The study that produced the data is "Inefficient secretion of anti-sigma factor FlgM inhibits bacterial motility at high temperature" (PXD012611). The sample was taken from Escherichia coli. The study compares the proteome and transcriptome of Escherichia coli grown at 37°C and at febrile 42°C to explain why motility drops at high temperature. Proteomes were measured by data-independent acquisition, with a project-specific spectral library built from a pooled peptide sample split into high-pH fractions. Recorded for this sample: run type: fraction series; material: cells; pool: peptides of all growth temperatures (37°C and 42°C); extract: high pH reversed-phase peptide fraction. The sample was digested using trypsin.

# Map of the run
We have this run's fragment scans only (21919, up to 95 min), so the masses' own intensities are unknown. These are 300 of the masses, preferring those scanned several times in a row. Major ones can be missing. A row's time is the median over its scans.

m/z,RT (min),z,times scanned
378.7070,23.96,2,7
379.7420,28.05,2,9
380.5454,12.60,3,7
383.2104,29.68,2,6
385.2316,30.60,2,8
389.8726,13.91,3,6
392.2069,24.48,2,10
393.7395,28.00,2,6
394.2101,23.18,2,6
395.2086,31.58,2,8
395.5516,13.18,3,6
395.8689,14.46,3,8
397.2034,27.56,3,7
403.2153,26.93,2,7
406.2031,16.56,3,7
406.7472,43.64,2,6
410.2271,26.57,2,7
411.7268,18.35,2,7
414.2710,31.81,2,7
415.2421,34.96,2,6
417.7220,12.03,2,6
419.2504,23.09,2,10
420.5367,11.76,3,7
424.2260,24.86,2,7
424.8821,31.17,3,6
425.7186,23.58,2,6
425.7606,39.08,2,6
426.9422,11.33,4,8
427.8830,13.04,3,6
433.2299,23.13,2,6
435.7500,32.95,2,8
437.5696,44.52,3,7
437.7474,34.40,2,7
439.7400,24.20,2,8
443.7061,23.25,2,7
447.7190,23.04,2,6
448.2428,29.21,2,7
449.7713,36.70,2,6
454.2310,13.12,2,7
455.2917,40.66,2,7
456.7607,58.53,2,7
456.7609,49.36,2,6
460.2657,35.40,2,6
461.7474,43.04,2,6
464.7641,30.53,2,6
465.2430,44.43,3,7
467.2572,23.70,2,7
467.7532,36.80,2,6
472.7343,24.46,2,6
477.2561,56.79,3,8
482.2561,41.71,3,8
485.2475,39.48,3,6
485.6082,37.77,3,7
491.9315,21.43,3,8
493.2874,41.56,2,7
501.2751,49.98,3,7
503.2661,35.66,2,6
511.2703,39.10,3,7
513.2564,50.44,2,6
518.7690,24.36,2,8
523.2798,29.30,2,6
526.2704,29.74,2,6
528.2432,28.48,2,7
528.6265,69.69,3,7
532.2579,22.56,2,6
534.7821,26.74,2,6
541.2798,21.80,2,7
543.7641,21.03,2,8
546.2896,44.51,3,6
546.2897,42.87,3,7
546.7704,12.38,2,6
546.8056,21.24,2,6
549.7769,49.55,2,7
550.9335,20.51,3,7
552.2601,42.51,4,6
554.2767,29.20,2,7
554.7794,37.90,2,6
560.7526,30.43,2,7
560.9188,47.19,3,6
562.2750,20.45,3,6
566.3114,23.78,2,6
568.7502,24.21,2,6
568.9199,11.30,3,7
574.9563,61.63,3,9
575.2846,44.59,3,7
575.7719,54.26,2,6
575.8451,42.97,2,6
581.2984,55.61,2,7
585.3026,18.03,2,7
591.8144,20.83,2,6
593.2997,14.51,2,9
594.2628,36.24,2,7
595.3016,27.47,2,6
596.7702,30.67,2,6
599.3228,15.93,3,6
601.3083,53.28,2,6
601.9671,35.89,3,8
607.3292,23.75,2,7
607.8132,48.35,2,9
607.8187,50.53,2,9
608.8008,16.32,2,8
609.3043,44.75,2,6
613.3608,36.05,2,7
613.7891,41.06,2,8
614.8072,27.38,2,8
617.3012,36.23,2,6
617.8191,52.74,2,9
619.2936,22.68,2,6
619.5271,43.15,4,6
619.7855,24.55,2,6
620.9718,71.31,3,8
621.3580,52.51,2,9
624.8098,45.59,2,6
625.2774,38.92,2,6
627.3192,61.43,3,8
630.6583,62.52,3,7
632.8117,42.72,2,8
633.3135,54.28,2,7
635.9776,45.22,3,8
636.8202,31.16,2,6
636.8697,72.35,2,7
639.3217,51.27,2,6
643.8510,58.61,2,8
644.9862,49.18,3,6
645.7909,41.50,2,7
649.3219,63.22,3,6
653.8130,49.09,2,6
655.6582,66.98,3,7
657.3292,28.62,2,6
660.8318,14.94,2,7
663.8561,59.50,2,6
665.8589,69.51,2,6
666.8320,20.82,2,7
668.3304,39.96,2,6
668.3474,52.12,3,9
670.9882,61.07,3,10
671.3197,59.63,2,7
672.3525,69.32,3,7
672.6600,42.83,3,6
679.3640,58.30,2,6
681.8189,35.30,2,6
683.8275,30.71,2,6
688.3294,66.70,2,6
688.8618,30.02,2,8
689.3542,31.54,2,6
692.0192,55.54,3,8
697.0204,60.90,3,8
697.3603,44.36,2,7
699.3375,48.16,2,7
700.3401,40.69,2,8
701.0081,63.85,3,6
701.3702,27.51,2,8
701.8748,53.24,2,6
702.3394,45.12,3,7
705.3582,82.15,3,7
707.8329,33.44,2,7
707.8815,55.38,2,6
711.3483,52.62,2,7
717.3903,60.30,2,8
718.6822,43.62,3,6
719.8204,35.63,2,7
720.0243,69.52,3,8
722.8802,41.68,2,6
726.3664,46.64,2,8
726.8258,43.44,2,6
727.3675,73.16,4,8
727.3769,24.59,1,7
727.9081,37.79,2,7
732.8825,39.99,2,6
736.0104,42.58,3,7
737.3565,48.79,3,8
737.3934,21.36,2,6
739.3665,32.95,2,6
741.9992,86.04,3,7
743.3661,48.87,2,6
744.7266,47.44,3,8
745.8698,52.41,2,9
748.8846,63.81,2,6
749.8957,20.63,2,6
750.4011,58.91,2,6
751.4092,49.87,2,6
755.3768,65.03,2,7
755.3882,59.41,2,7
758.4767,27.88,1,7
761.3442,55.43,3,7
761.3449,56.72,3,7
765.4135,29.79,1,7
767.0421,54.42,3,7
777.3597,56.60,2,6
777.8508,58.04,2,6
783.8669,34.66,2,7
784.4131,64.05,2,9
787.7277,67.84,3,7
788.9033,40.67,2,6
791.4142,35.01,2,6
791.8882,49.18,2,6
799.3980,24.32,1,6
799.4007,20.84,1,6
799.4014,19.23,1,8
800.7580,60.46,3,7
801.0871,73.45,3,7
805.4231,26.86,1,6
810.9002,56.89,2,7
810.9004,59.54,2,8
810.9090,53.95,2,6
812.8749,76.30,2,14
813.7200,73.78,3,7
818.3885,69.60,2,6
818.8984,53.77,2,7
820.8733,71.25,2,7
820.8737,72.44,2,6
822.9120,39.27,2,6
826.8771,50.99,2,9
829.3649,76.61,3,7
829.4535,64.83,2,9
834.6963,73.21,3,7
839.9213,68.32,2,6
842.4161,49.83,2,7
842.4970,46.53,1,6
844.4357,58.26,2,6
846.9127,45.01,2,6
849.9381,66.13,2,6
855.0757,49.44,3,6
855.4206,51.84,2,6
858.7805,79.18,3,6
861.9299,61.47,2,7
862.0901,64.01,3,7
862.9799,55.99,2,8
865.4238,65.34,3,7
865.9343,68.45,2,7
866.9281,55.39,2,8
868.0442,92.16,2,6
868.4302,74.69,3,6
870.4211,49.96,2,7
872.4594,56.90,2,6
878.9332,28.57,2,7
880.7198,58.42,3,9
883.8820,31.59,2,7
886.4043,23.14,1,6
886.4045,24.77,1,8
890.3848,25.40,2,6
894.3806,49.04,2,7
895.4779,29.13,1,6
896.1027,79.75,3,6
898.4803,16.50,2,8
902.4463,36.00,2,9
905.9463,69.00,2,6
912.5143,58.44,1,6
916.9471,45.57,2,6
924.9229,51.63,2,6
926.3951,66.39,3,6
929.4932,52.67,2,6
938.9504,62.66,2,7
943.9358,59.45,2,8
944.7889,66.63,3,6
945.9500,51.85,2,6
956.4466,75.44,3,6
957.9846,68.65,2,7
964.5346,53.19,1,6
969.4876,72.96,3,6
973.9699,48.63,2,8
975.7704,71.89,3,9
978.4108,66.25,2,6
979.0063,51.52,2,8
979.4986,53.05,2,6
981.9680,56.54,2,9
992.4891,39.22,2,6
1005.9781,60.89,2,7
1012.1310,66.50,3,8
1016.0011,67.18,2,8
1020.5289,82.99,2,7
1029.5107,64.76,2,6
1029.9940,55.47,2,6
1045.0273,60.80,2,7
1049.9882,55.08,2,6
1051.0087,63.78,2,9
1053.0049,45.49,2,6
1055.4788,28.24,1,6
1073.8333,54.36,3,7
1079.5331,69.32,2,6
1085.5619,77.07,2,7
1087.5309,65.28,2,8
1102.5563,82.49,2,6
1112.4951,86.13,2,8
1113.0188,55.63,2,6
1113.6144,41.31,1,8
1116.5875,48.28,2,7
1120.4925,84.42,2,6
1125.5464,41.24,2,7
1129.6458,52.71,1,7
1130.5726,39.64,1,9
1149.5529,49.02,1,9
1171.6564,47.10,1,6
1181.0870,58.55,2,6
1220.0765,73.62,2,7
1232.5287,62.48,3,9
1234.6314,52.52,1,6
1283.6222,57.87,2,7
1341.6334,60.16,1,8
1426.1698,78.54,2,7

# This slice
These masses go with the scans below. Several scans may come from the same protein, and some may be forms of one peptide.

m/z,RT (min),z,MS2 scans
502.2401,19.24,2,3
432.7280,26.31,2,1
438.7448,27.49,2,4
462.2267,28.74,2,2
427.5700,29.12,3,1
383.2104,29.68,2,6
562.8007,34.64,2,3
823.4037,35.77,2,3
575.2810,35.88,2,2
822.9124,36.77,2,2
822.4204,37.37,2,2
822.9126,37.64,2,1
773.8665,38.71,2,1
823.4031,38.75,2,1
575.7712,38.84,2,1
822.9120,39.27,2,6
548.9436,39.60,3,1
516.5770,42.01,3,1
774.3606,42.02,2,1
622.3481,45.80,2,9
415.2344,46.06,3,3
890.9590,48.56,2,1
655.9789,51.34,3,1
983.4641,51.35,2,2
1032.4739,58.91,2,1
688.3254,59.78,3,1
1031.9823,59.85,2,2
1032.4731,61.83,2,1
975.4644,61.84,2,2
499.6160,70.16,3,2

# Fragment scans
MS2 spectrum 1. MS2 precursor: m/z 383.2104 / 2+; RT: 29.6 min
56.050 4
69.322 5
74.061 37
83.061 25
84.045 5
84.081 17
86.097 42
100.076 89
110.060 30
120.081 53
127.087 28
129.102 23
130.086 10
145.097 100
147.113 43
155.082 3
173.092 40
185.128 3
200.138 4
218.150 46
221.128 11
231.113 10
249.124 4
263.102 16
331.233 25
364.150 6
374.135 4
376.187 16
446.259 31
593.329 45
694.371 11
Ion assignments: y(1) +K 147.11 | y(2) +A 218.15 | y(3) +L 331.23 | y(4) +D 446.26 | y(5) +F 593.33 | y(6) +T 694.37 | b(2) +AT 173.09 | y(1)-H2O 129.10 | y(1)-NH3 130.09 | y(2)-H2O 200.14 | b(2)-H2O 155.08 | a(2) 145.10 | internal LA 185.13 | internal TF-CO 221.13 | internal TF-H2O 231.11 | internal TF 249.12 | internal FD 263.10 | internal TFD 364.15 | internal FDL 376.19 | T immonium 74.06 | K-NH3 immonium 84.08 | L/I immonium 86.10 | F immonium 120.08
First choice: ATFDLAK
Confidence in the match: secure, 99%

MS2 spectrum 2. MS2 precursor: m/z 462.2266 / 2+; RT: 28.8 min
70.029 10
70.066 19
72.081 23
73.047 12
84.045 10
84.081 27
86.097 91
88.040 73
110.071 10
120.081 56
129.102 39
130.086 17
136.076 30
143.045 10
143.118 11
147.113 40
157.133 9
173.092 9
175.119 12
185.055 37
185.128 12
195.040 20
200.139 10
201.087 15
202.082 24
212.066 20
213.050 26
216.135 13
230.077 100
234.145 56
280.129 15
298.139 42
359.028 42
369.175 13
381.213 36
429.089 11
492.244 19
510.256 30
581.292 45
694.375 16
Ion assignments: y(1) +K 147.11 | y(2) +S 234.15 | y(3) +F 381.21 | y(4) +E 510.26 | y(5) +A 581.29 | y(6) +L 694.38 | b(2) +DN 230.08 | y(1)-H2O 129.10 | y(1)-NH3 130.09 | y(2)-H2O 216.14 | y(4)-H2O 492.24 | b(2)-H2O 212.07 | b(2)-NH3 213.05 | a(1) 88.04 | a(2) 202.08 | internal LA-CO 157.13 | internal AE-CO 173.09 | internal LA 185.13 | internal AE 201.09 | E-H2O immonium 84.05 | K-NH3 immonium 84.08 | L/I immonium 86.10 | F immonium 120.08
First choice: DNLAEFSK
Confidence in the match: secure, 99%

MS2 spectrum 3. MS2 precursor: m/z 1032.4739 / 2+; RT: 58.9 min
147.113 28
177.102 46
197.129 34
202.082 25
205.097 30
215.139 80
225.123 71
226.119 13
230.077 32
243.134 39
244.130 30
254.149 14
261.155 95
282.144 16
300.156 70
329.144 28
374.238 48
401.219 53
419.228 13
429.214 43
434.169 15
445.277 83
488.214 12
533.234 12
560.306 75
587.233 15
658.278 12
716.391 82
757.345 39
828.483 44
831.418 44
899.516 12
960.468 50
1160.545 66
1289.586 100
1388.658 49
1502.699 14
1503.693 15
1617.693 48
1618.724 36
Ion assignments: y(1) +K 147.11 | y(2) +N 261.16 | y(3) +L 374.24 | y(4) +A 445.28 | y(5) +D 560.31 | y(7) +GV 716.39 | y(8) +D 831.42 | y(9) +E 960.47 | y(11) +EA 1160.55 | y(12) +E 1289.59 | y(13) +V 1388.66 | y(14) +N 1502.70 | b(2) +EL 243.13 | b(3) +G 300.16 | y(2)-NH3 244.13 | b(2)-H2O 225.12 | b(3)-H2O 282.14 | b(4)-H2O 429.21 | b(6)-H2O 658.28 | b(7)-H2O 757.35 | a(2) 215.14 | internal GF-CO 177.10 | internal N[+0.9840]N-CO 202.08 | internal GF 205.10 | internal N[+0.9840]N 230.08 | internal N[+0.9840]NV 329.14 | internal GFN[+0.9840]N 434.17 | y(14) iso1 1503.69
First choice: ELGFN[+0.9840]NVEEAEDGVDALNK
Confidence in the match: uncertain, 55%
Could also be: ELGFNN[+0.9840]VEEAEDGVDALNK (uncertain, 40%)
The site of the modification is ambiguous.

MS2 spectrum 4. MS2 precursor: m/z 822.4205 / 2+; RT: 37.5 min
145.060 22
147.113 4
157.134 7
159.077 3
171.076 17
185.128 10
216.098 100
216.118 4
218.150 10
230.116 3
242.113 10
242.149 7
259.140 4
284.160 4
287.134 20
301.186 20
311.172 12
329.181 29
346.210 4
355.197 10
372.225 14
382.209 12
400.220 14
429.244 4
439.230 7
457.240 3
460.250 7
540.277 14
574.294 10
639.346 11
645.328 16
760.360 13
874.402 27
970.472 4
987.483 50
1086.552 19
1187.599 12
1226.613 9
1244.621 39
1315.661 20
Ion assignments: y(1) +K 147.11 | y(2) +A 218.15 | y(3) +Q 346.21 | y(4) +N 460.25 | y(5) +N 574.29 | y(6) +A 645.33 | y(7) +D 760.36 | y(8) +N 874.40 | y(9) +L 987.48 | y(10) +V 1086.55 | y(11) +T 1187.60 | y(12) +G 1244.62 | y(13) +A 1315.66 | b(2) +SG 145.06 | b(3) +A 216.10 | b(4) +L 329.18 | b(5) +A 400.22 | b(6) +G 457.24 | y(12)-H2O 1226.61 | b(4)-H2O 311.17 | b(5)-H2O 382.21 | b(6)-H2O 439.23 | b(7)-H2O 540.28 | b(8)-H2O 639.35 | a(4) 301.19 | a(5) 372.23 | a(6) 429.24 | internal AL-CO 157.13 | internal GT 159.08 | internal AL 185.13 | internal GAL 242.15
First choice: SGALAGTVLNDANNQAK
Confidence in the match: secure, 99%

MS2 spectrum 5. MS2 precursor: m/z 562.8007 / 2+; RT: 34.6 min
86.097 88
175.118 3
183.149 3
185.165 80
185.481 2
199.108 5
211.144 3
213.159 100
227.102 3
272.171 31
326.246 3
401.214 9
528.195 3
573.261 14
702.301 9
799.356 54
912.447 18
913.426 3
Ion assignments: y(1) +R 175.12 | y(2) +P 272.17 | y(3) +E 401.21 | y(5) +GD 573.26 | y(6) +E 702.30 | y(7) +P 799.36 | y(8) +L 912.45 | b(2) +IV 213.16 | b(3) +L 326.25 | a(2) 185.17 | internal LP-CO 183.15 | internal PE-CO 199.11 | internal LP 211.14 | internal PE 227.10 | internal PEGDE 528.20 | L/I immonium 86.10
First choice: IVLPEGDEPR
Confidence in the match: secure, 99%

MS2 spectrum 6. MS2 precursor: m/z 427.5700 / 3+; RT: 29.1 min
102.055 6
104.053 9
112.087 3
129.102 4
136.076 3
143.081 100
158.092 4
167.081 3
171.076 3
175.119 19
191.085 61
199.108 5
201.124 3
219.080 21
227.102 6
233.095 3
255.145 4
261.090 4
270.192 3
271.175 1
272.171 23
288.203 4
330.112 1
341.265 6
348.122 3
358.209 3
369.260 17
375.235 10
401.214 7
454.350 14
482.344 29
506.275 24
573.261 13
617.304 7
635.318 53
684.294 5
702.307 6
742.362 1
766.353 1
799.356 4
Compared with scan 5, the neutral mass is about 156.10 Da heavier. Shared peaks include that scan's y(1), y(2), y(3), y(5), y(6) and y(7). Moved by the same mass: scan 5's b(2) to 369.26 (b(3) here), b(3) to 482.34 (b(4) here).
Ion assignments: y(1) +R 175.12 | y(2) +P 272.17 | y(3) +E 401.21 | y(5) +GD 573.26 | y(6) +E 702.31 | y(7) +P 799.36 | b(2) +RI 270.19 | b(3) +V 369.26 | b(4) +L 482.34 | y(1)-NH3 158.09 | y(2)-NH3 255.15 | y(6)-H2O 684.29 | a(3) 341.27 | a(4) 454.35 | E immonium 102.06 | R-NH3 immonium 112.09
First choice: RIVLPEGDEPR
Confidence in the match: secure, 99%
Looks chimeric with: SMEMSLR, charge 2, m/z 427.20; its peaks: b(2) 219.08 | y(2) 288.20 | b(3) 348.12 | y(3) 375.24 | y(4) 506.28 | y(5) 635.32 | y(6) 766.35

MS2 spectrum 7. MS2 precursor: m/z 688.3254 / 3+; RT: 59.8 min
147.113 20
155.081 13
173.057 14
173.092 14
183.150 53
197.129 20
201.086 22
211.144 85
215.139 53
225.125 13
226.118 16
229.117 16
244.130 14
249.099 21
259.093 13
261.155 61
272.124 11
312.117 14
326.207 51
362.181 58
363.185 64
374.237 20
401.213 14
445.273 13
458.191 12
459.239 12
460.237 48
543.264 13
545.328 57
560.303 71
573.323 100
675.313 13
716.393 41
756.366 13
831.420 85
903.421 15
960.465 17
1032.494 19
Ion assignments: y(1) +K 147.11 | y(2) +N 261.16 | y(3) +L 374.24 | y(4) +A 445.27 | y(5) +D 560.30 | y(7) +GV 716.39 | y(8) +D 831.42 | y(9) +E 960.47 | b(6) 675.31 | b(8) +VE 903.42 | y(2)-NH3 244.13 | b(2)-H2O 225.13 | b(7)-H2O 756.37 | a(2) 215.14 | internal DGV 272.12
First choice: ELGFNNVEEAEDGVDALNK
Confidence in the match: secure, 99%

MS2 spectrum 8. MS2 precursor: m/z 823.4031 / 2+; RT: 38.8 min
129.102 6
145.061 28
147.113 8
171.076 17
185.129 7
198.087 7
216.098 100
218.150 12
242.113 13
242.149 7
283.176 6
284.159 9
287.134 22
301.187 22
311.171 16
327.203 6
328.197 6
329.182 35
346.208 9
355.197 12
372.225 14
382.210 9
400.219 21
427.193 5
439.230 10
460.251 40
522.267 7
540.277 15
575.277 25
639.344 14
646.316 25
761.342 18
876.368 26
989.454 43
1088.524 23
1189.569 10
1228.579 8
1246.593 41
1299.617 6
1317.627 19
Against scan 4, the neutral mass is about 1.97 Da heavier. The peaks in common include that scan's b(2), b(3), b(4), b(5), y(1), y(2), y(3) and y(4). Shifted by that mass: scan 4's y(8) to 876.37, y(9) to 989.45, y(10) to 1088.52, y(11) to 1189.57, y(12) to 1246.59.
Ion assignments: y(1) +K 147.11 | y(2) +A 218.15 | y(3) +Q 346.21 | y(4) +N 460.25 | y(5) +N[+0.9840] 575.28 | y(6) +A 646.32 | y(7) +D 761.34 | y(8) +N[+0.9840] 876.37 | y(9) +L 989.45 | y(10) +V 1088.52 | y(11) +T 1189.57 | y(12) +G 1246.59 | y(13) +A 1317.63 | b(2) +SG 145.06 | b(3) +A 216.10 | b(4) +L 329.18 | b(5) +A 400.22 | y(1)-H2O 129.10 | y(3)-H2O 328.20 | y(12)-H2O 1228.58 | y(13)-H2O 1299.62 | b(3)-H2O 198.09 | b(4)-H2O 311.17 | b(5)-H2O 382.21 | b(6)-H2O 439.23 | b(7)-H2O 540.28 | b(8)-H2O 639.34 | a(4) 301.19 | a(5) 372.23 | internal AL 185.13 | internal GAL 242.15
First choice: SGALAGTVLN[+0.9840]DAN[+0.9840]NQAK
Confidence in the match: probable, 85%
Could also be: SGALAGTVLN[+0.9840]DANN[+0.9840]QAK (outside chance, 15%)
The site of the modification is ambiguous.

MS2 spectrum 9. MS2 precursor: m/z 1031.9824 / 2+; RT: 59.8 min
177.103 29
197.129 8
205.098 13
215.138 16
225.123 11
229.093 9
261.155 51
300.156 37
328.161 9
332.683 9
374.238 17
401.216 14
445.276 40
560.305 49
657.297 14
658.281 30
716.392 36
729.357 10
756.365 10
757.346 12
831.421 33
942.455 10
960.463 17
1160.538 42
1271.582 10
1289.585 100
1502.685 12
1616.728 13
The same neutral mass as scan 7, at another charge and at about the same time. Recurring here: that scan's y(2), y(3), y(4), y(5), y(7), y(8) and y(9).
Ion assignments: y(2) +NK 261.16 | y(3) +L 374.24 | y(4) +A 445.28 | y(5) +D 560.31 | y(7) +GV 716.39 | y(8) +D 831.42 | y(9) +E 960.46 | y(11) +EA 1160.54 | y(12) +E 1289.59 | y(14) +NV 1502.69 | y(15) +N 1616.73 | b(3) +ELG 300.16 | y(9)-H2O 942.46 | y(12)-H2O 1271.58 | b(2)-H2O 225.12 | b(6)-H2O 657.30 | b(6)-NH3 658.28 | b(7)-H2O 756.37 | b(7)-NH3 757.35 | a(2) 215.14 | internal GF-CO 177.10 | internal GF 205.10 | internal NN 229.09 | internal NNV 328.16
First choice: ELGFNNVEEAEDGVDALNK
Confidence in the match: secure, 99%

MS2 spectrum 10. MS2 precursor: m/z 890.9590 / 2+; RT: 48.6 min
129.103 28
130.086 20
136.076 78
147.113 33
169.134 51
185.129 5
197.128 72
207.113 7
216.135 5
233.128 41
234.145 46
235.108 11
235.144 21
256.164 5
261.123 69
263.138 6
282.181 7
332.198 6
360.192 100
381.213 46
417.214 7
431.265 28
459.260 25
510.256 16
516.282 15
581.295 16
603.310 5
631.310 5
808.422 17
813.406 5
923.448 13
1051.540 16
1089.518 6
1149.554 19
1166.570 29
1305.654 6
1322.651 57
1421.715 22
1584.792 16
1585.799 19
Against scan 2, the neutral mass is about 857.46 Da heavier. Shared peaks include that scan's y(1), y(2), y(3), y(4) and y(5).
Ion assignments: y(1) +K 147.11 | y(2) +S 234.15 | y(3) +F 381.21 | y(4) +E 510.26 | y(5) +A 581.30 | y(7) +NL 808.42 | y(8) +D 923.45 | y(9) +K 1051.54 | y(10) +D 1166.57 | y(12) +GV 1322.65 | y(14) +YV 1584.79 | b(2) +VP 197.13 | b(3) +Y 360.19 | b(4) +V 459.26 | b(5) +G 516.28 | y(1)-H2O 129.10 | y(1)-NH3 130.09 | y(2)-H2O 216.14 | a(2) 169.13 | a(3) 332.20 | a(4) 431.27 | internal LA 185.13 | internal FS-CO 207.11 | internal PY-CO 233.13 | internal FS 235.11 | internal YV-CO 235.14 | internal VGV 256.16 | internal PY 261.12 | internal YV 263.14 | internal PYVG 417.21 | internal PYVGVD 631.31 | Y immonium 136.08 | y(14) iso1 1585.80
First choice: VPYVGVDKDNLAEFSK
Confidence in the match: secure, 99%

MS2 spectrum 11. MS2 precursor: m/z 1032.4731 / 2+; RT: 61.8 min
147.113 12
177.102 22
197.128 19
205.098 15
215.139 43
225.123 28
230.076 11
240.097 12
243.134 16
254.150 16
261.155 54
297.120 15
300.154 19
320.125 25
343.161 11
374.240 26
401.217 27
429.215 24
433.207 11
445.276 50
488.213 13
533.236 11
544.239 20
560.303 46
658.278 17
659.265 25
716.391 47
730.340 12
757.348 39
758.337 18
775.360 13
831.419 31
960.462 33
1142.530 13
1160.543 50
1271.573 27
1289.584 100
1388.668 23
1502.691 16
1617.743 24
Against scan 7, the neutral mass is about 0.98 Da heavier. Recurring here: scan 7's y(1), y(2), y(3), y(4), y(5), y(7), y(8) and y(9).
Ion assignments: y(1) +K 147.11 | y(2) +N 261.16 | y(3) +L 374.24 | y(4) +A 445.28 | y(5) +D 560.30 | y(7) +GV 716.39 | y(8) +D 831.42 | y(9) +E 960.46 | y(11) +EA 1160.54 | y(12) +E 1289.58 | y(14) +NV 1502.69 | b(2) +EL 243.13 | b(3) +G 300.15 | b(7) 775.36 | y(11)-H2O 1142.53 | y(12)-H2O 1271.57 | b(2)-H2O 225.12 | b(4)-H2O 429.22 | b(5)-H2O 544.24 | b(6)-H2O 658.28 | b(6)-NH3 659.27 | b(7)-H2O 757.35 | b(7)-NH3 758.34 | a(2) 215.14 | internal GF-CO 177.10 | internal GF 205.10 | internal N[+0.9840]N 230.08 | internal GFN[+0.9840] 320.13 | internal NVE 343.16 | internal LGFN[+0.9840] 433.21
First choice: ELGFN[+0.9840]NVEEAEDGVDALNK
Confidence in the match: secure, 98%

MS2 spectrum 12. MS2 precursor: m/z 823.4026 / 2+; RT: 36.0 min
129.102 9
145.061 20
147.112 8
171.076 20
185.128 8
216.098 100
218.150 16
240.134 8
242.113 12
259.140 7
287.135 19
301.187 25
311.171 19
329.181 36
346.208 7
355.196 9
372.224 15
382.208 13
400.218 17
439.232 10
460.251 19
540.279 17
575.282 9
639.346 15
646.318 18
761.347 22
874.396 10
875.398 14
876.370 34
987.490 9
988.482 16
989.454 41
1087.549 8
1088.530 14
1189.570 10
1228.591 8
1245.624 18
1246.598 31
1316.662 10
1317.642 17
The same precursor as scan 8, but 3 min earlier. Recurring here: scan 8's y(6), y(7), y(8), y(9), y(10), y(11), y(12) and y(13).
Ion assignments: y(1) +K 147.11 | y(2) +A 218.15 | y(3) +Q 346.21 | y(4) +N 460.25 | y(5) +N[+0.9840] 575.28 | y(6) +A 646.32 | y(7) +D 761.35 | y(8) +N[+0.9840] 876.37 | y(9) +L 989.45 | y(10) +V 1088.53 | y(11) +T 1189.57 | y(12) +G 1246.60 | y(13) +A 1317.64 | b(2) +SG 145.06 | b(3) +A 216.10 | b(4) +L 329.18 | b(5) +A 400.22 | y(1)-H2O 129.10 | y(12)-H2O 1228.59 | b(4)-H2O 311.17 | b(5)-H2O 382.21 | b(6)-H2O 439.23 | b(7)-H2O 540.28 | b(8)-H2O 639.35 | a(4) 301.19 | a(5) 372.22 | internal AL 185.13
First choice: SGALAGTVLN[+0.9840]DAN[+0.9840]NQAK
Confidence in the match: probable, 95%
Could also be: SGALAGTVLN[+0.9840]DANN[+0.9840]QAK (outside chance, 5%)
The site of the modification is ambiguous.

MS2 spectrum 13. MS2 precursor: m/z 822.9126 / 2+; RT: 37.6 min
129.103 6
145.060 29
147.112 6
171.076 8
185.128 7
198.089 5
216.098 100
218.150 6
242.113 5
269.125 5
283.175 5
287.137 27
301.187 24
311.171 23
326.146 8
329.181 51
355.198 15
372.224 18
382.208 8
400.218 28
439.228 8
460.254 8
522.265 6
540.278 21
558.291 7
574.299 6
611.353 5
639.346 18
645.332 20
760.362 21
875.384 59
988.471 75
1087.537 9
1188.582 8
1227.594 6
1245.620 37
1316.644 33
Relative to scan 12, the neutral mass is about 0.98 Da lighter. Recurring here: scan 12's b(2), b(3), b(4), b(5), y(1), y(2) and y(4). Moved by the same mass: that scan's y(5) to 574.30, y(6) to 645.33, y(7) to 760.36, y(8) to 875.38, y(9) to 988.47.
Ion assignments: y(1) +K 147.11 | y(2) +A 218.15 | y(4) +NQ 460.25 | y(5) +N 574.30 | y(6) +A 645.33 | y(7) +D 760.36 | y(8) +N[+0.9840] 875.38 | y(9) +L 988.47 | y(10) +V 1087.54 | y(11) +T 1188.58 | y(12) +G 1245.62 | y(13) +A 1316.64 | b(2) +SG 145.06 | b(3) +A 216.10 | b(4) +L 329.18 | b(5) +A 400.22 | b(7) +GT 558.29 | y(1)-H2O 129.10 | y(12)-H2O 1227.59 | b(3)-H2O 198.09 | b(4)-H2O 311.17 | b(5)-H2O 382.21 | b(6)-H2O 439.23 | b(7)-H2O 540.28 | b(8)-H2O 639.35 | a(4) 301.19 | a(5) 372.22 | internal AL 185.13
First choice: SGALAGTVLN[+0.9840]DANNQAK
Confidence in the match: secure, 99%

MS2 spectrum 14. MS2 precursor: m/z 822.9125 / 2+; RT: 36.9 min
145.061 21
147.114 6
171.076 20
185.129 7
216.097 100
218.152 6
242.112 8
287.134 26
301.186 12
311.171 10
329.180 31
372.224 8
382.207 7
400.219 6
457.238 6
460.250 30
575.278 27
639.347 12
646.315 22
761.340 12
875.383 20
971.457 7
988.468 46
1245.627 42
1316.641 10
Same precursor as scan 13. A modification may sit on another residue here, which would move the fragments between the two sites. Recurring here: that scan's b(4), b(5), y(1), y(2), y(4), y(8), y(9) and y(13).
Ion assignments: y(1) +K 147.11 | y(2) +A 218.15 | y(4) +NQ 460.25 | y(5) +N[+0.9840] 575.28 | y(6) +A 646.32 | y(7) +D 761.34 | y(8) +N 875.38 | y(9) +L 988.47 | y(13) 1316.64 | b(2) +SG 145.06 | b(3) +A 216.10 | b(4) +L 329.18 | b(5) +A 400.22 | b(6) +G 457.24 | b(4)-H2O 311.17 | b(5)-H2O 382.21 | b(8)-H2O 639.35 | a(4) 301.19 | a(5) 372.22 | internal AL 185.13
First choice: SGALAGTVLNDAN[+0.9840]NQAK
Confidence in the match: probable, 95%

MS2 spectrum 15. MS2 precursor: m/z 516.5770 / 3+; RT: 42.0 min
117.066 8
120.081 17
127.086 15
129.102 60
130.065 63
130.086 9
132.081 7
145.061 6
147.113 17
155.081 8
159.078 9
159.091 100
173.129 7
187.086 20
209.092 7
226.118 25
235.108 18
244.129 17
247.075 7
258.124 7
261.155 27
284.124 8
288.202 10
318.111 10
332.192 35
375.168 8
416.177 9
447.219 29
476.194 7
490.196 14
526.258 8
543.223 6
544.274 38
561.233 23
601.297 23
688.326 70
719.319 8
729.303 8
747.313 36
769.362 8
Ion assignments: y(1) +K 147.11 | y(2) +N 261.16 | y(3) +A 332.19 | y(4) +N[+0.9840] 447.22 | y(5) +P 544.27 | y(6) +G 601.30 | y(7) +S 688.33 | b(2) +DK 244.13 | b(3) +M 375.17 | b(4) +D 490.20 | b(5) +A 561.23 | b(6) +W 747.31 | y(1)-H2O 129.10 | y(1)-NH3 130.09 | b(2)-H2O 226.12 | b(5)-H2O 543.22 | b(6)-H2O 729.30 | a(6) 719.32 | internal SG-CO 117.07 | internal GP-CO 127.09 | internal SG 145.06 | internal GP 155.08 | internal MD 247.08 | internal AW 258.12 | internal PN[+0.9840]A 284.12 | internal MDA 318.11 | W immonium 159.09
First choice: DKMDAWLSGPN[+0.9840]ANK
Confidence in the match: secure, 98%

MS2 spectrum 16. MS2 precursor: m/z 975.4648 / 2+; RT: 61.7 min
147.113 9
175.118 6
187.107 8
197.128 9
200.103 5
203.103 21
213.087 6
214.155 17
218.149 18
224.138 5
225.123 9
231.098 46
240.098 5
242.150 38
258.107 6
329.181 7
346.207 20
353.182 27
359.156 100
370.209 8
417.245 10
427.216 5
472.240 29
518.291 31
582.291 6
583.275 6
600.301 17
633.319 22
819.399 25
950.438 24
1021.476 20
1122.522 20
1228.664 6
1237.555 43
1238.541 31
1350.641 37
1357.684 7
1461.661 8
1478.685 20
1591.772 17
Ion assignments: y(1) +K 147.11 | y(2) +A 218.15 | y(3) +Q 346.21 | y(4) +A 417.25 | y(5) +T 518.29 | y(6) +D 633.32 | y(7) +W 819.40 | y(8) +M 950.44 | y(9) +A 1021.48 | y(10) +T 1122.52 | y(11) +D 1237.56 | y(12) +L 1350.64 | y(13) +Q 1478.69 | y(14) +L 1591.77 | b(2) +TE 231.10 | b(3) +Q 359.16 | b(4) +L 472.24 | b(5) +Q 600.30 | y(3)-NH3 329.18 | y(13)-NH3 1461.66 | b(2)-H2O 213.09 | b(5)-H2O 582.29 | b(5)-NH3 583.28 | a(2) 203.10 | internal AQ 200.10 | internal QL-CO 214.16 | internal EQ-H2O 240.10 | internal QL 242.15 | internal EQ 258.11 | internal QLQ 370.21
First choice: TEQLQLDTAMWDTAQAK
Confidence in the match: secure, 99%

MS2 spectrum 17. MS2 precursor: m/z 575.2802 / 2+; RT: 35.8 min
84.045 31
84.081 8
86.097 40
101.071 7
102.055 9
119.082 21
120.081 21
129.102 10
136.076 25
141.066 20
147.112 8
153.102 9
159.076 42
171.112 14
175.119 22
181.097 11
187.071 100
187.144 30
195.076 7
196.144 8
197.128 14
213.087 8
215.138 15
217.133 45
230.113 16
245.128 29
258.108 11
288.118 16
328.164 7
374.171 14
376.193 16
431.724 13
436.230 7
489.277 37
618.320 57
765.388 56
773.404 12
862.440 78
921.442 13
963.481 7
Ion assignments: y(1) +R 175.12 | y(3) +NS 376.19 | y(4) +I 489.28 | y(5) +E 618.32 | y(6) +F 765.39 | y(7) +P 862.44 | y(7)^2+ 431.72 | y(8) +T 963.48 | b(2) +GE 187.07 | b(3) +T 288.12 | a(2) 159.08 | internal PF-CO 217.13 | internal PF 245.13 | internal PFE 374.17 | E-H2O immonium 84.05 | L/I immonium 86.10 | E immonium 102.06 | F immonium 120.08
First choice: GETPFEINSR
Confidence in the match: secure, 99%

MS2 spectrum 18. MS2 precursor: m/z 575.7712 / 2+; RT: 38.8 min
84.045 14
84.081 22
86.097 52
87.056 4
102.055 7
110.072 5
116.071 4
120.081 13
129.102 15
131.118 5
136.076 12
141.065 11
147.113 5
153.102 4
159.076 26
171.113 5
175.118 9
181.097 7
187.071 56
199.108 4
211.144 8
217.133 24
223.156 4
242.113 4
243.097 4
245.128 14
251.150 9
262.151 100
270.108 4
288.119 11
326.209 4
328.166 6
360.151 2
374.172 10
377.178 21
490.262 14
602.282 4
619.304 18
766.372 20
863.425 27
Against scan 17, the neutral mass is about 0.98 Da heavier. Shared peaks include scan 17's b(2), b(3) and y(1). Moved by the same mass: scan 17's y(3) to 377.18, y(4) to 490.26, y(5) to 619.30, y(6) to 766.37, y(7) to 863.43.
Ion assignments: y(1) +R 175.12 | y(2) +S 262.15 | y(3) +N[+0.9840] 377.18 | y(4) +I 490.26 | y(5) +E 619.30 | y(6) +F 766.37 | y(7) +P 863.43 | b(2) +GE 187.07 | b(3) +T 288.12 | y(2)-NH3 245.13 | y(3)-NH3 360.15 | y(5)-NH3 602.28 | b(3)-H2O 270.11 | a(2) 159.08 | internal TP-CO 171.11 | internal TP-H2O 181.10 | internal TP 199.11 | internal PFE 374.17 | E-H2O immonium 84.05 | L/I immonium 86.10 | E immonium 102.06 | F immonium 120.08
First choice: GETPFEIN[+0.9840]SR
Confidence in the match: secure, 99%

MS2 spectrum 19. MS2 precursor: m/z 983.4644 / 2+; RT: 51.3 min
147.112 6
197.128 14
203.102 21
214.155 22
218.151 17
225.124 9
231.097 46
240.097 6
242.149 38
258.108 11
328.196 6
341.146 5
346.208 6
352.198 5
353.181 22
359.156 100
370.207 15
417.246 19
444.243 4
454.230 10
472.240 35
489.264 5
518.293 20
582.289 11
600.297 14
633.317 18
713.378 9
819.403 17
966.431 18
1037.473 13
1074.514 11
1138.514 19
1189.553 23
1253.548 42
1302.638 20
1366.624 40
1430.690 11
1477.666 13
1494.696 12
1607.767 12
Against scan 16, the neutral mass is about 16.00 Da heavier. Shared peaks include scan 16's b(5), y(1), y(2), y(3), y(4), y(5), y(6) and y(7). Shifted by that mass: that scan's y(8) to 966.43, y(9) to 1037.47, y(10) to 1138.51, y(11) to 1253.55, y(12) to 1366.62.
Ion assignments: y(1) +K 147.11 | y(2) +A 218.15 | y(3) +Q 346.21 | y(4) +A 417.25 | y(5) +T 518.29 | y(6) +D 633.32 | y(7) +W 819.40 | y(8) +M[+15.9949] 966.43 | y(9) +A 1037.47 | y(10) +T 1138.51 | y(11) +D 1253.55 | y(12) +L 1366.62 | y(13) +Q 1494.70 | y(14) +L 1607.77 | b(2) +TE 231.10 | b(3) +Q 359.16 | b(4) +L 472.24 | b(5) +Q 600.30 | b(6) +L 713.38 | y(3)-H2O 328.20 | y(10)-CH4SO 1074.51 | y(11)-CH4SO 1189.55 | y(12)-CH4SO 1302.64 | y(13)-CH4SO 1430.69 | y(13)-NH3 1477.67 | b(3)-H2O 341.15 | b(4)-H2O 454.23 | b(5)-H2O 582.29 | a(2) 203.10 | a(4) 444.24 | internal QL-CO 214.16 | internal EQ-H2O 240.10 | internal QL 242.15 | internal EQ 258.11 | internal QLQ 370.21
First choice: TEQLQLDTAM[+15.9949]WDTAQAK
Confidence in the match: secure, 99%

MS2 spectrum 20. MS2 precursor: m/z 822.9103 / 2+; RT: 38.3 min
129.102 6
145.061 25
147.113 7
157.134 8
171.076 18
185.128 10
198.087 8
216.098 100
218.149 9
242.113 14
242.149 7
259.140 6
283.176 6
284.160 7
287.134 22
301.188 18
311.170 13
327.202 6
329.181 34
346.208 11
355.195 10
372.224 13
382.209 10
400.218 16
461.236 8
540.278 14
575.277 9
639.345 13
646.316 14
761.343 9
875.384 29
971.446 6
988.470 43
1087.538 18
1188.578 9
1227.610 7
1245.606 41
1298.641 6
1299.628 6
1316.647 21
Same precursor as scan 14. A modification may sit on another residue here, which would move the fragments between the two sites. Recurring here: scan 14's y(1), y(2), y(5), y(6), y(7), y(8), y(9) and y(13).
Ion assignments: y(1) +K 147.11 | y(2) +A 218.15 | y(3) +Q 346.21 | y(4) +N[+0.9840] 461.24 | y(5) +N 575.28 | y(6) +A 646.32 | y(7) +D 761.34 | y(8) +N 875.38 | y(9) +L 988.47 | y(10) +V 1087.54 | y(11) +T 1188.58 | y(12) +G 1245.61 | y(13) +A 1316.65 | b(2) +SG 145.06 | b(3) +A 216.10 | b(4) +L 329.18 | b(5) +A 400.22 | b(14) 1299.63 | y(1)-H2O 129.10 | y(9)-NH3 971.45 | y(12)-H2O 1227.61 | y(13)-H2O 1298.64 | b(3)-H2O 198.09 | b(4)-H2O 311.17 | b(5)-H2O 382.21 | b(7)-H2O 540.28 | b(8)-H2O 639.35 | a(4) 301.19 | a(5) 372.22 | internal AL-CO 157.13 | internal AL 185.13 | internal GAL 242.15 | internal VLN 327.20
First choice: SGALAGTVLNDANN[+0.9840]QAK
Confidence in the match: probable, 95%

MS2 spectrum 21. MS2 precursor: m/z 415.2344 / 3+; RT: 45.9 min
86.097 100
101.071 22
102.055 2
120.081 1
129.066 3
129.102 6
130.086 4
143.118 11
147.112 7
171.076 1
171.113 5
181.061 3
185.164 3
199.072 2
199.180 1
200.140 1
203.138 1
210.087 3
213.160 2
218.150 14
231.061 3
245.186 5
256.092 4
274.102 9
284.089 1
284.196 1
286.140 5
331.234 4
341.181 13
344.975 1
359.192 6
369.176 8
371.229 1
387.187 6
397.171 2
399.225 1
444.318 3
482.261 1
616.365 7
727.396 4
Ion assignments: y(1) +K 147.11 | y(2) +A 218.15 | y(3) +I 331.23 | y(4) +L 444.32 | y(6) +GD 616.37 | b(3) +ESG 274.10 | b(4) +I 387.19 | y(1)-H2O 129.10 | y(1)-NH3 130.09 | y(2)-H2O 200.14 | y(7)-NH3 727.40 | b(2)-H2O 199.07 | b(3)-H2O 256.09 | b(4)-H2O 369.18 | b(5)-H2O 482.26 | a(1) 102.06 | a(4) 359.19 | internal GI-CO 143.12 | internal GI 171.11 | internal GII 284.20 | internal GDL 286.14 | internal SGII 371.23 | internal GDLI 399.23 | L/I immonium 86.10 | Q immonium 101.07
First choice: ESGIIQGDLIAK
Confidence in the match: secure, 99%

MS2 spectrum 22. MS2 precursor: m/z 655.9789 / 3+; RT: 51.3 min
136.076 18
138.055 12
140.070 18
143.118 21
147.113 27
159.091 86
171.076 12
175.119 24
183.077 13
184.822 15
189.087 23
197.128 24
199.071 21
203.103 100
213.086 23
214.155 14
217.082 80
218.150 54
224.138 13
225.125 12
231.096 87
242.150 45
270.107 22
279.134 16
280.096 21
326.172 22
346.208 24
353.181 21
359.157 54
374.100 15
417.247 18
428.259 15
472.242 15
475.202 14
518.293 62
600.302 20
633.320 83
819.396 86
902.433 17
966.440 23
The same neutral mass as scan 19, at another charge and at about the same time. The peaks in common include that scan's y(1), y(2), y(3), y(4), y(5), y(6), y(7) and y(8).
Ion assignments: y(1) +K 147.11 | y(2) +A 218.15 | y(3) +Q 346.21 | y(4) +A 417.25 | y(5) +T 518.29 | y(6) +D 633.32 | y(7) +W 819.40 | y(8) +M[+15.9949] 966.44 | b(2) +TE 231.10 | b(3) +Q 359.16 | b(4) +L 472.24 | b(5) +Q 600.30 | y(8)-CH4SO 902.43 | y(8)-NH3^2+ 475.20 | b(2)-H2O 213.09 | a(2) 203.10 | internal DT-CO 189.09 | internal DT-H2O 199.07 | internal QL-CO 214.16 | internal DT 217.08 | internal QL 242.15 | W immonium 159.09
First choice: TEQLQLDTAM[+15.9949]WDTAQAK
Confidence in the match: secure, 99%

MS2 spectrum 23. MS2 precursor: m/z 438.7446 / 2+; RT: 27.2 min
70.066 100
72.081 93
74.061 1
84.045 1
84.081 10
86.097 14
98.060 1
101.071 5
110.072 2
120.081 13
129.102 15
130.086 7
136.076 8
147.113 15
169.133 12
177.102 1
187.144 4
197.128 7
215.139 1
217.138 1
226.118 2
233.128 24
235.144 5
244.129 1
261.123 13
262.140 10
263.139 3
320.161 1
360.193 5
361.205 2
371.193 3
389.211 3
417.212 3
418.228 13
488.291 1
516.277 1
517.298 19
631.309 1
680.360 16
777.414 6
Compared with scan 10, this peptide measures about 904.43 Da lighter. Recurring here: scan 10's b(2), b(3), b(5) and y(1). Moved by the same mass: that scan's y(10) to 262.14 (y(2) here), y(12) to 418.23 (y(4) here), y(14) to 680.36 (y(6) here).
Ion assignments: y(1) +K 147.11 | y(2) +D 262.14 | y(3) +V 361.21 | y(4) +G 418.23 | y(5) +V 517.30 | y(6) +Y 680.36 | y(7) +P 777.41 | y(7)^2+ 389.21 | b(2) +VP 197.13 | b(3) +Y 360.19 | b(5) +VG 516.28 | y(1)-H2O 129.10 | y(1)-NH3 130.09 | y(2)-H2O 244.13 | a(2) 169.13 | internal PY-CO 233.13 | internal YV-CO 235.14 | internal PY 261.12 | internal YV 263.14 | internal YVG 320.16 | internal VGVD 371.19 | internal PYVG 417.21 | internal PYVGVD 631.31 | P immonium 70.07 | V immonium 72.08 | K-NH3 immonium 84.08 | Y immonium 136.08
First choice: VPYVGVDK
Confidence in the match: secure, 99%

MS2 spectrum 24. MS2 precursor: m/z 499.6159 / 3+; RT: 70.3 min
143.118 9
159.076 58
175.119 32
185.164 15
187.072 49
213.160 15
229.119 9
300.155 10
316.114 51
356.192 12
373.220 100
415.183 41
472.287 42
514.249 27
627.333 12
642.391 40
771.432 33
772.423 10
Ion assignments: y(1) +R 175.12 | y(3) +PT 373.22 | y(4) +V 472.29 | y(6) +GL 642.39 | y(7) +E 771.43 | b(2) +DA 187.07 | b(3) +E 316.11 | b(4) +V 415.18 | b(5) +V 514.25 | b(6) +L 627.33 | y(3)-NH3 356.19 | a(2) 159.08 | internal VL-CO 185.16 | internal VL 213.16 | internal EV 229.12 | internal AEV 300.16
First choice: DAEVVLVEGLVPTR
Confidence in the match: secure, 99%

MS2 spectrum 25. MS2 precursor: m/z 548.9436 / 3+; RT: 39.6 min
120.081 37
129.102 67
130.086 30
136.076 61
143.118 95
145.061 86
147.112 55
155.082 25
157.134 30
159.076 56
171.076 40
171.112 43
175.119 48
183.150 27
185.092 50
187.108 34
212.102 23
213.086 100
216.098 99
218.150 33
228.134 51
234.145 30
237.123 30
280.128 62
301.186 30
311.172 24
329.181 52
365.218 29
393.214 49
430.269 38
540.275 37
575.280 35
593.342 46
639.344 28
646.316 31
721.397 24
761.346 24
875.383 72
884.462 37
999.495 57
The same neutral mass as scan 14, in a different charge state, but 3 min later. A modification may sit on another residue here, which would move the fragments between the two sites. Recurring here: scan 14's b(3), b(4), y(1), y(2), y(5), y(6), y(7) and y(8).
Ion assignments: y(1) +K 147.11 | y(2) +A 218.15 | y(5) +NN[+0.9840]Q 575.28 | y(6) +A 646.32 | y(7) +D 761.35 | y(8) +N 875.38 | b(2) +SG 145.06 | b(3) +A 216.10 | b(4) +L 329.18 | y(1)-H2O 129.10 | y(1)-NH3 130.09 | b(4)-H2O 311.17 | b(7)-H2O 540.28 | b(8)-H2O 639.34 | a(4) 301.19
First choice: SGALAGTVLNDANN[+0.9840]QAK
Confidence in the match: uncertain, 50%
Could also be: SGALAGTVLNDAN[+0.9840]NQAK (uncertain, 40%); SGALAGTVLNDANNQ[+0.9840]AK (outside chance, 10%)
The site of the modification is ambiguous.

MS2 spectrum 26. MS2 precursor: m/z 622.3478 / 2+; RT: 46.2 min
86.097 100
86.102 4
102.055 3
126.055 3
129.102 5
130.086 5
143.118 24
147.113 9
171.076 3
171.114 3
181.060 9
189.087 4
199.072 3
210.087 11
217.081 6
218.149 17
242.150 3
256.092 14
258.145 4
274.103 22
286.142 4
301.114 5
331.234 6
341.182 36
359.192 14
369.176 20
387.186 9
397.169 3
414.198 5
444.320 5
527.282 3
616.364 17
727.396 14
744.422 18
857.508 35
The same neutral mass as scan 21, in a different charge state and at about the same time. The peaks in common include that scan's b(3), b(4), y(1), y(2), y(3), y(4) and y(6).
Ion assignments: y(1) +K 147.11 | y(2) +A 218.15 | y(3) +I 331.23 | y(4) +L 444.32 | y(6) +GD 616.36 | y(7) +Q 744.42 | y(8) +I 857.51 | b(2) +ES 217.08 | b(3) +G 274.10 | b(4) +I 387.19 | y(1)-H2O 129.10 | y(1)-NH3 130.09 | y(7)-NH3 727.40 | b(2)-H2O 199.07 | b(3)-H2O 256.09 | b(4)-H2O 369.18 | a(1) 102.06 | a(2) 189.09 | a(4) 359.19 | internal GI-CO 143.12 | internal GI 171.11 | internal IQ 242.15 | internal SGI 258.15 | internal GDL 286.14 | internal QGD 301.11 | internal IQGD 414.20 | L/I immonium 86.10
First choice: ESGIIQGDLIAK
Confidence in the match: secure, 99%

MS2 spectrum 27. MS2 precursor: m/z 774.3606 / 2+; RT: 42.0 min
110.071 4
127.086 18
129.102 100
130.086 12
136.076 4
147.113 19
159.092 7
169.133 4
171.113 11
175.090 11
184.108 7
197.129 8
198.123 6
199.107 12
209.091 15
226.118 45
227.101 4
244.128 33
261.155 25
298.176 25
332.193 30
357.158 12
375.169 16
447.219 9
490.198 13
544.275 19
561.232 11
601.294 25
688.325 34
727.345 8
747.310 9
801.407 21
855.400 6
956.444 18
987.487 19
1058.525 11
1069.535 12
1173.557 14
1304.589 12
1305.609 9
Same neutral mass as scan 15, in a different charge state and at about the same time. Recurring here: that scan's b(6), y(1), y(2), y(3), y(4), y(5), y(6) and y(7).
Ion assignments: y(1) +K 147.11 | y(2) +N 261.16 | y(3) +A 332.19 | y(4) +N[+0.9840] 447.22 | y(5) +P 544.28 | y(6) +G 601.29 | y(7) +S 688.33 | y(8) +L 801.41 | y(9) +W 987.49 | y(10) +A 1058.53 | y(11) +D 1173.56 | y(12) +M 1304.59 | b(2) +DK 244.13 | b(3) +M 375.17 | b(4) +D 490.20 | b(5) +A 561.23 | b(6) +W 747.31 | y(1)-H2O 129.10 | y(1)-NH3 130.09 | b(2)-H2O 226.12 | b(2)-NH3 227.10 | b(3)-H2O 357.16 | W immonium 159.09
First choice: DKMDAWLSGPN[+0.9840]ANK
Confidence in the match: secure, 98%

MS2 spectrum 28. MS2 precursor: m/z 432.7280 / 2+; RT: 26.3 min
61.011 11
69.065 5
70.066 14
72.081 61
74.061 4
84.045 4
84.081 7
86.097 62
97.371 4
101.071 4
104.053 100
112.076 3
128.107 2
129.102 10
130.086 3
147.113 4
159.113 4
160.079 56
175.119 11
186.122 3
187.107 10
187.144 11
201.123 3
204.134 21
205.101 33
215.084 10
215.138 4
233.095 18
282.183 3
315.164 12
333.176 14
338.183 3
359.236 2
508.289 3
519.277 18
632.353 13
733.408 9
Ion assignments: y(1) +K 147.11 | y(2) +G 204.13 | y(3) +E 333.18 | y(5) +SV 519.28 | y(7) +TI 733.41 | b(2) +MT 233.10 | y(1)-H2O 129.10 | y(1)-NH3 130.09 | y(2)-H2O 186.12 | y(2)-NH3 187.11 | y(3)-H2O 315.16 | b(2)-H2O 215.08 | a(2) 205.10 | internal TI-CO 187.14 | internal IS 201.12 | internal TI 215.14 | V immonium 72.08 | T immonium 74.06 | E-H2O immonium 84.05 | K-NH3 immonium 84.08 | L/I immonium 86.10 | M immonium 104.05
First choice: MTISVEGK
Confidence in the match: secure, 99%

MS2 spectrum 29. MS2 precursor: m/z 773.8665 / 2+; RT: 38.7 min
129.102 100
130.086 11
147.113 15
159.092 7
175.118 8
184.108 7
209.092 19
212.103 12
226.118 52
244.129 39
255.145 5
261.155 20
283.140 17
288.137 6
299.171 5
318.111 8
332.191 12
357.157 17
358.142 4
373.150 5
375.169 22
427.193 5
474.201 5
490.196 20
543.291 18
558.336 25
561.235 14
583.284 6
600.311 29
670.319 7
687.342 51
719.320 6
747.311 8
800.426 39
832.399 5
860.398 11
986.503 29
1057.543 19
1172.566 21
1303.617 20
Compared with scan 27, the neutral mass is about 0.99 Da lighter. Shared peaks include that scan's b(2), b(3), b(4), b(5), b(6), y(1), y(2) and y(3). Moved by the same mass: scan 27's y(5) to 543.29, y(6) to 600.31, y(7) to 687.34, y(8) to 800.43, y(9) to 986.50.
Ion assignments: y(1) +K 147.11 | y(2) +N 261.16 | y(3) +A 332.19 | y(5) +PN 543.29 | y(6) +G 600.31 | y(7) +S 687.34 | y(8) +L 800.43 | y(9) +W 986.50 | y(10) +A 1057.54 | y(11) +D 1172.57 | y(12) +M 1303.62 | b(2) +DK 244.13 | b(3) +M 375.17 | b(4) +D 490.20 | b(5) +A 561.24 | b(6) +W 747.31 | b(7) +L 860.40 | y(1)-H2O 129.10 | y(1)-NH3 130.09 | y(6)-NH3 583.28 | y(7)-NH3 670.32 | b(2)-H2O 226.12 | b(3)-H2O 357.16 | b(3)-NH3 358.14 | a(6) 719.32 | a(7) 832.40 | internal PN-CO 184.11 | internal PN 212.10 | internal PNA 283.14 | internal MDA 318.11 | internal DAW 373.15 | W immonium 159.09
First choice: DKMDAWLSGPNANK
Confidence in the match: secure, 99%

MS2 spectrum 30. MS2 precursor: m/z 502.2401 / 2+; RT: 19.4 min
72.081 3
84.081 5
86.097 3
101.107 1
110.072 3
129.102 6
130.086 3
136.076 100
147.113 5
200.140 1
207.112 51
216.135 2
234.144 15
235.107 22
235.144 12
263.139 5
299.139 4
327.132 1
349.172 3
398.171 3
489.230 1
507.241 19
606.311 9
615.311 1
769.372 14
Ion assignments: y(1) +K 147.11 | y(2) +S 234.14 | y(3) +D 349.17 | y(5) +GT 507.24 | y(6) +V 606.31 | y(7) +Y 769.37 | b(2) +AY 235.11 | b(3) +Y 398.17 | y(1)-H2O 129.10 | y(1)-NH3 130.09 | y(2)-H2O 216.14 | y(5)-H2O 489.23 | a(2) 207.11 | internal YV-CO 235.14 | internal YV 263.14 | internal YY-CO 299.14 | internal YY 327.13 | V immonium 72.08 | K-NH3 immonium 84.08 | K immonium 101.11 | Y immonium 136.08
First choice: AYYVGTDSK
Confidence in the match: secure, 99%

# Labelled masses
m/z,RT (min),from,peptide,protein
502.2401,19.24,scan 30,AYYVGTDSK,mglB
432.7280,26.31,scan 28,MTISVEGK,ydgA
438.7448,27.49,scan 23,VPYVGVDK,mglB
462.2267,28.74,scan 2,DNLAEFSK,mglB
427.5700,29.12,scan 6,RIVLPEGDEPR,pta
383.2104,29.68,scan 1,ATFDLAK,mglB
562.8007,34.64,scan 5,IVLPEGDEPR,pta
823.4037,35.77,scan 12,SGALAGTVLN[+0.9840]DAN[+0.9840]NQAK (site uncertain),mglB
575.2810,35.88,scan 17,GETPFEINSR,ydgA
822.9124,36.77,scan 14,SGALAGTVLNDAN[+0.9840]NQAK,mglB
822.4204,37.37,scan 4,SGALAGTVLNDANNQAK,mglB
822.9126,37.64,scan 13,SGALAGTVLN[+0.9840]DANNQAK,mglB
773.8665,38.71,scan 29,DKMDAWLSGPNANK,mglB
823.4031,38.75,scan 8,SGALAGTVLN[+0.9840]DAN[+0.9840]NQAK (site uncertain),mglB
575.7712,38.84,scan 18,GETPFEIN[+0.9840]SR,ydgA
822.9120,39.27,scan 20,SGALAGTVLNDANN[+0.9840]QAK,mglB
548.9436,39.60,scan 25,SGALAGTVLNDANN[+0.9840]QAK (site uncertain),mglB
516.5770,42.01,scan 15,DKMDAWLSGPN[+0.9840]ANK,mglB
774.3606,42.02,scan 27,DKMDAWLSGPN[+0.9840]ANK,mglB
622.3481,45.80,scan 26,ESGIIQGDLIAK,mglB
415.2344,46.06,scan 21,ESGIIQGDLIAK,mglB
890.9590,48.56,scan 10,VPYVGVDKDNLAEFSK,mglB
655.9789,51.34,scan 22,TEQLQLDTAM[+15.9949]WDTAQAK,mglB
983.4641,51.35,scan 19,TEQLQLDTAM[+15.9949]WDTAQAK,mglB
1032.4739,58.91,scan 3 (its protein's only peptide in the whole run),ELGFN[+0.9840]NVEEAEDGVDALNK (site uncertain),cheY (rests on one peptide)
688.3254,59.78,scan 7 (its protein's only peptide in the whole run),ELGFNNVEEAEDGVDALNK,cheY (rests on one peptide)
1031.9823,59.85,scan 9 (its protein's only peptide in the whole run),ELGFNNVEEAEDGVDALNK,cheY (rests on one peptide)
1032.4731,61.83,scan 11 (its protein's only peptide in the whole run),ELGFN[+0.9840]NVEEAEDGVDALNK,cheY (rests on one peptide)
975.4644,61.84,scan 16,TEQLQLDTAMWDTAQAK,mglB
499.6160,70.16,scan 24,DAEVVLVEGLVPTR,pta

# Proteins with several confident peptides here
- Scans 1, 2, 4, 8, 10, 12, 13, 14, 15, 16, 19, 20, 21, 22, 23, 25, 26, 27, 29 and 30: 9 peptides of D-galactose/methyl-galactoside binding periplasmic protein MglB (mglB, P0AEE5). These scans cover residues 128-148, 196-226, 270-293 and 316-331 of its 332 residues.
- Scans 5, 6 and 24: 3 peptides of Phosphate acetyltransferase (pta, P0A9M8). These scans cover residues 101-114 and 406-416 of its 714 residues.
- Scans 17, 18 and 28: 2 peptides of Protein YdgA (ydgA, P77804). These scans cover residues 137-146 and 242-249 of its 502 residues.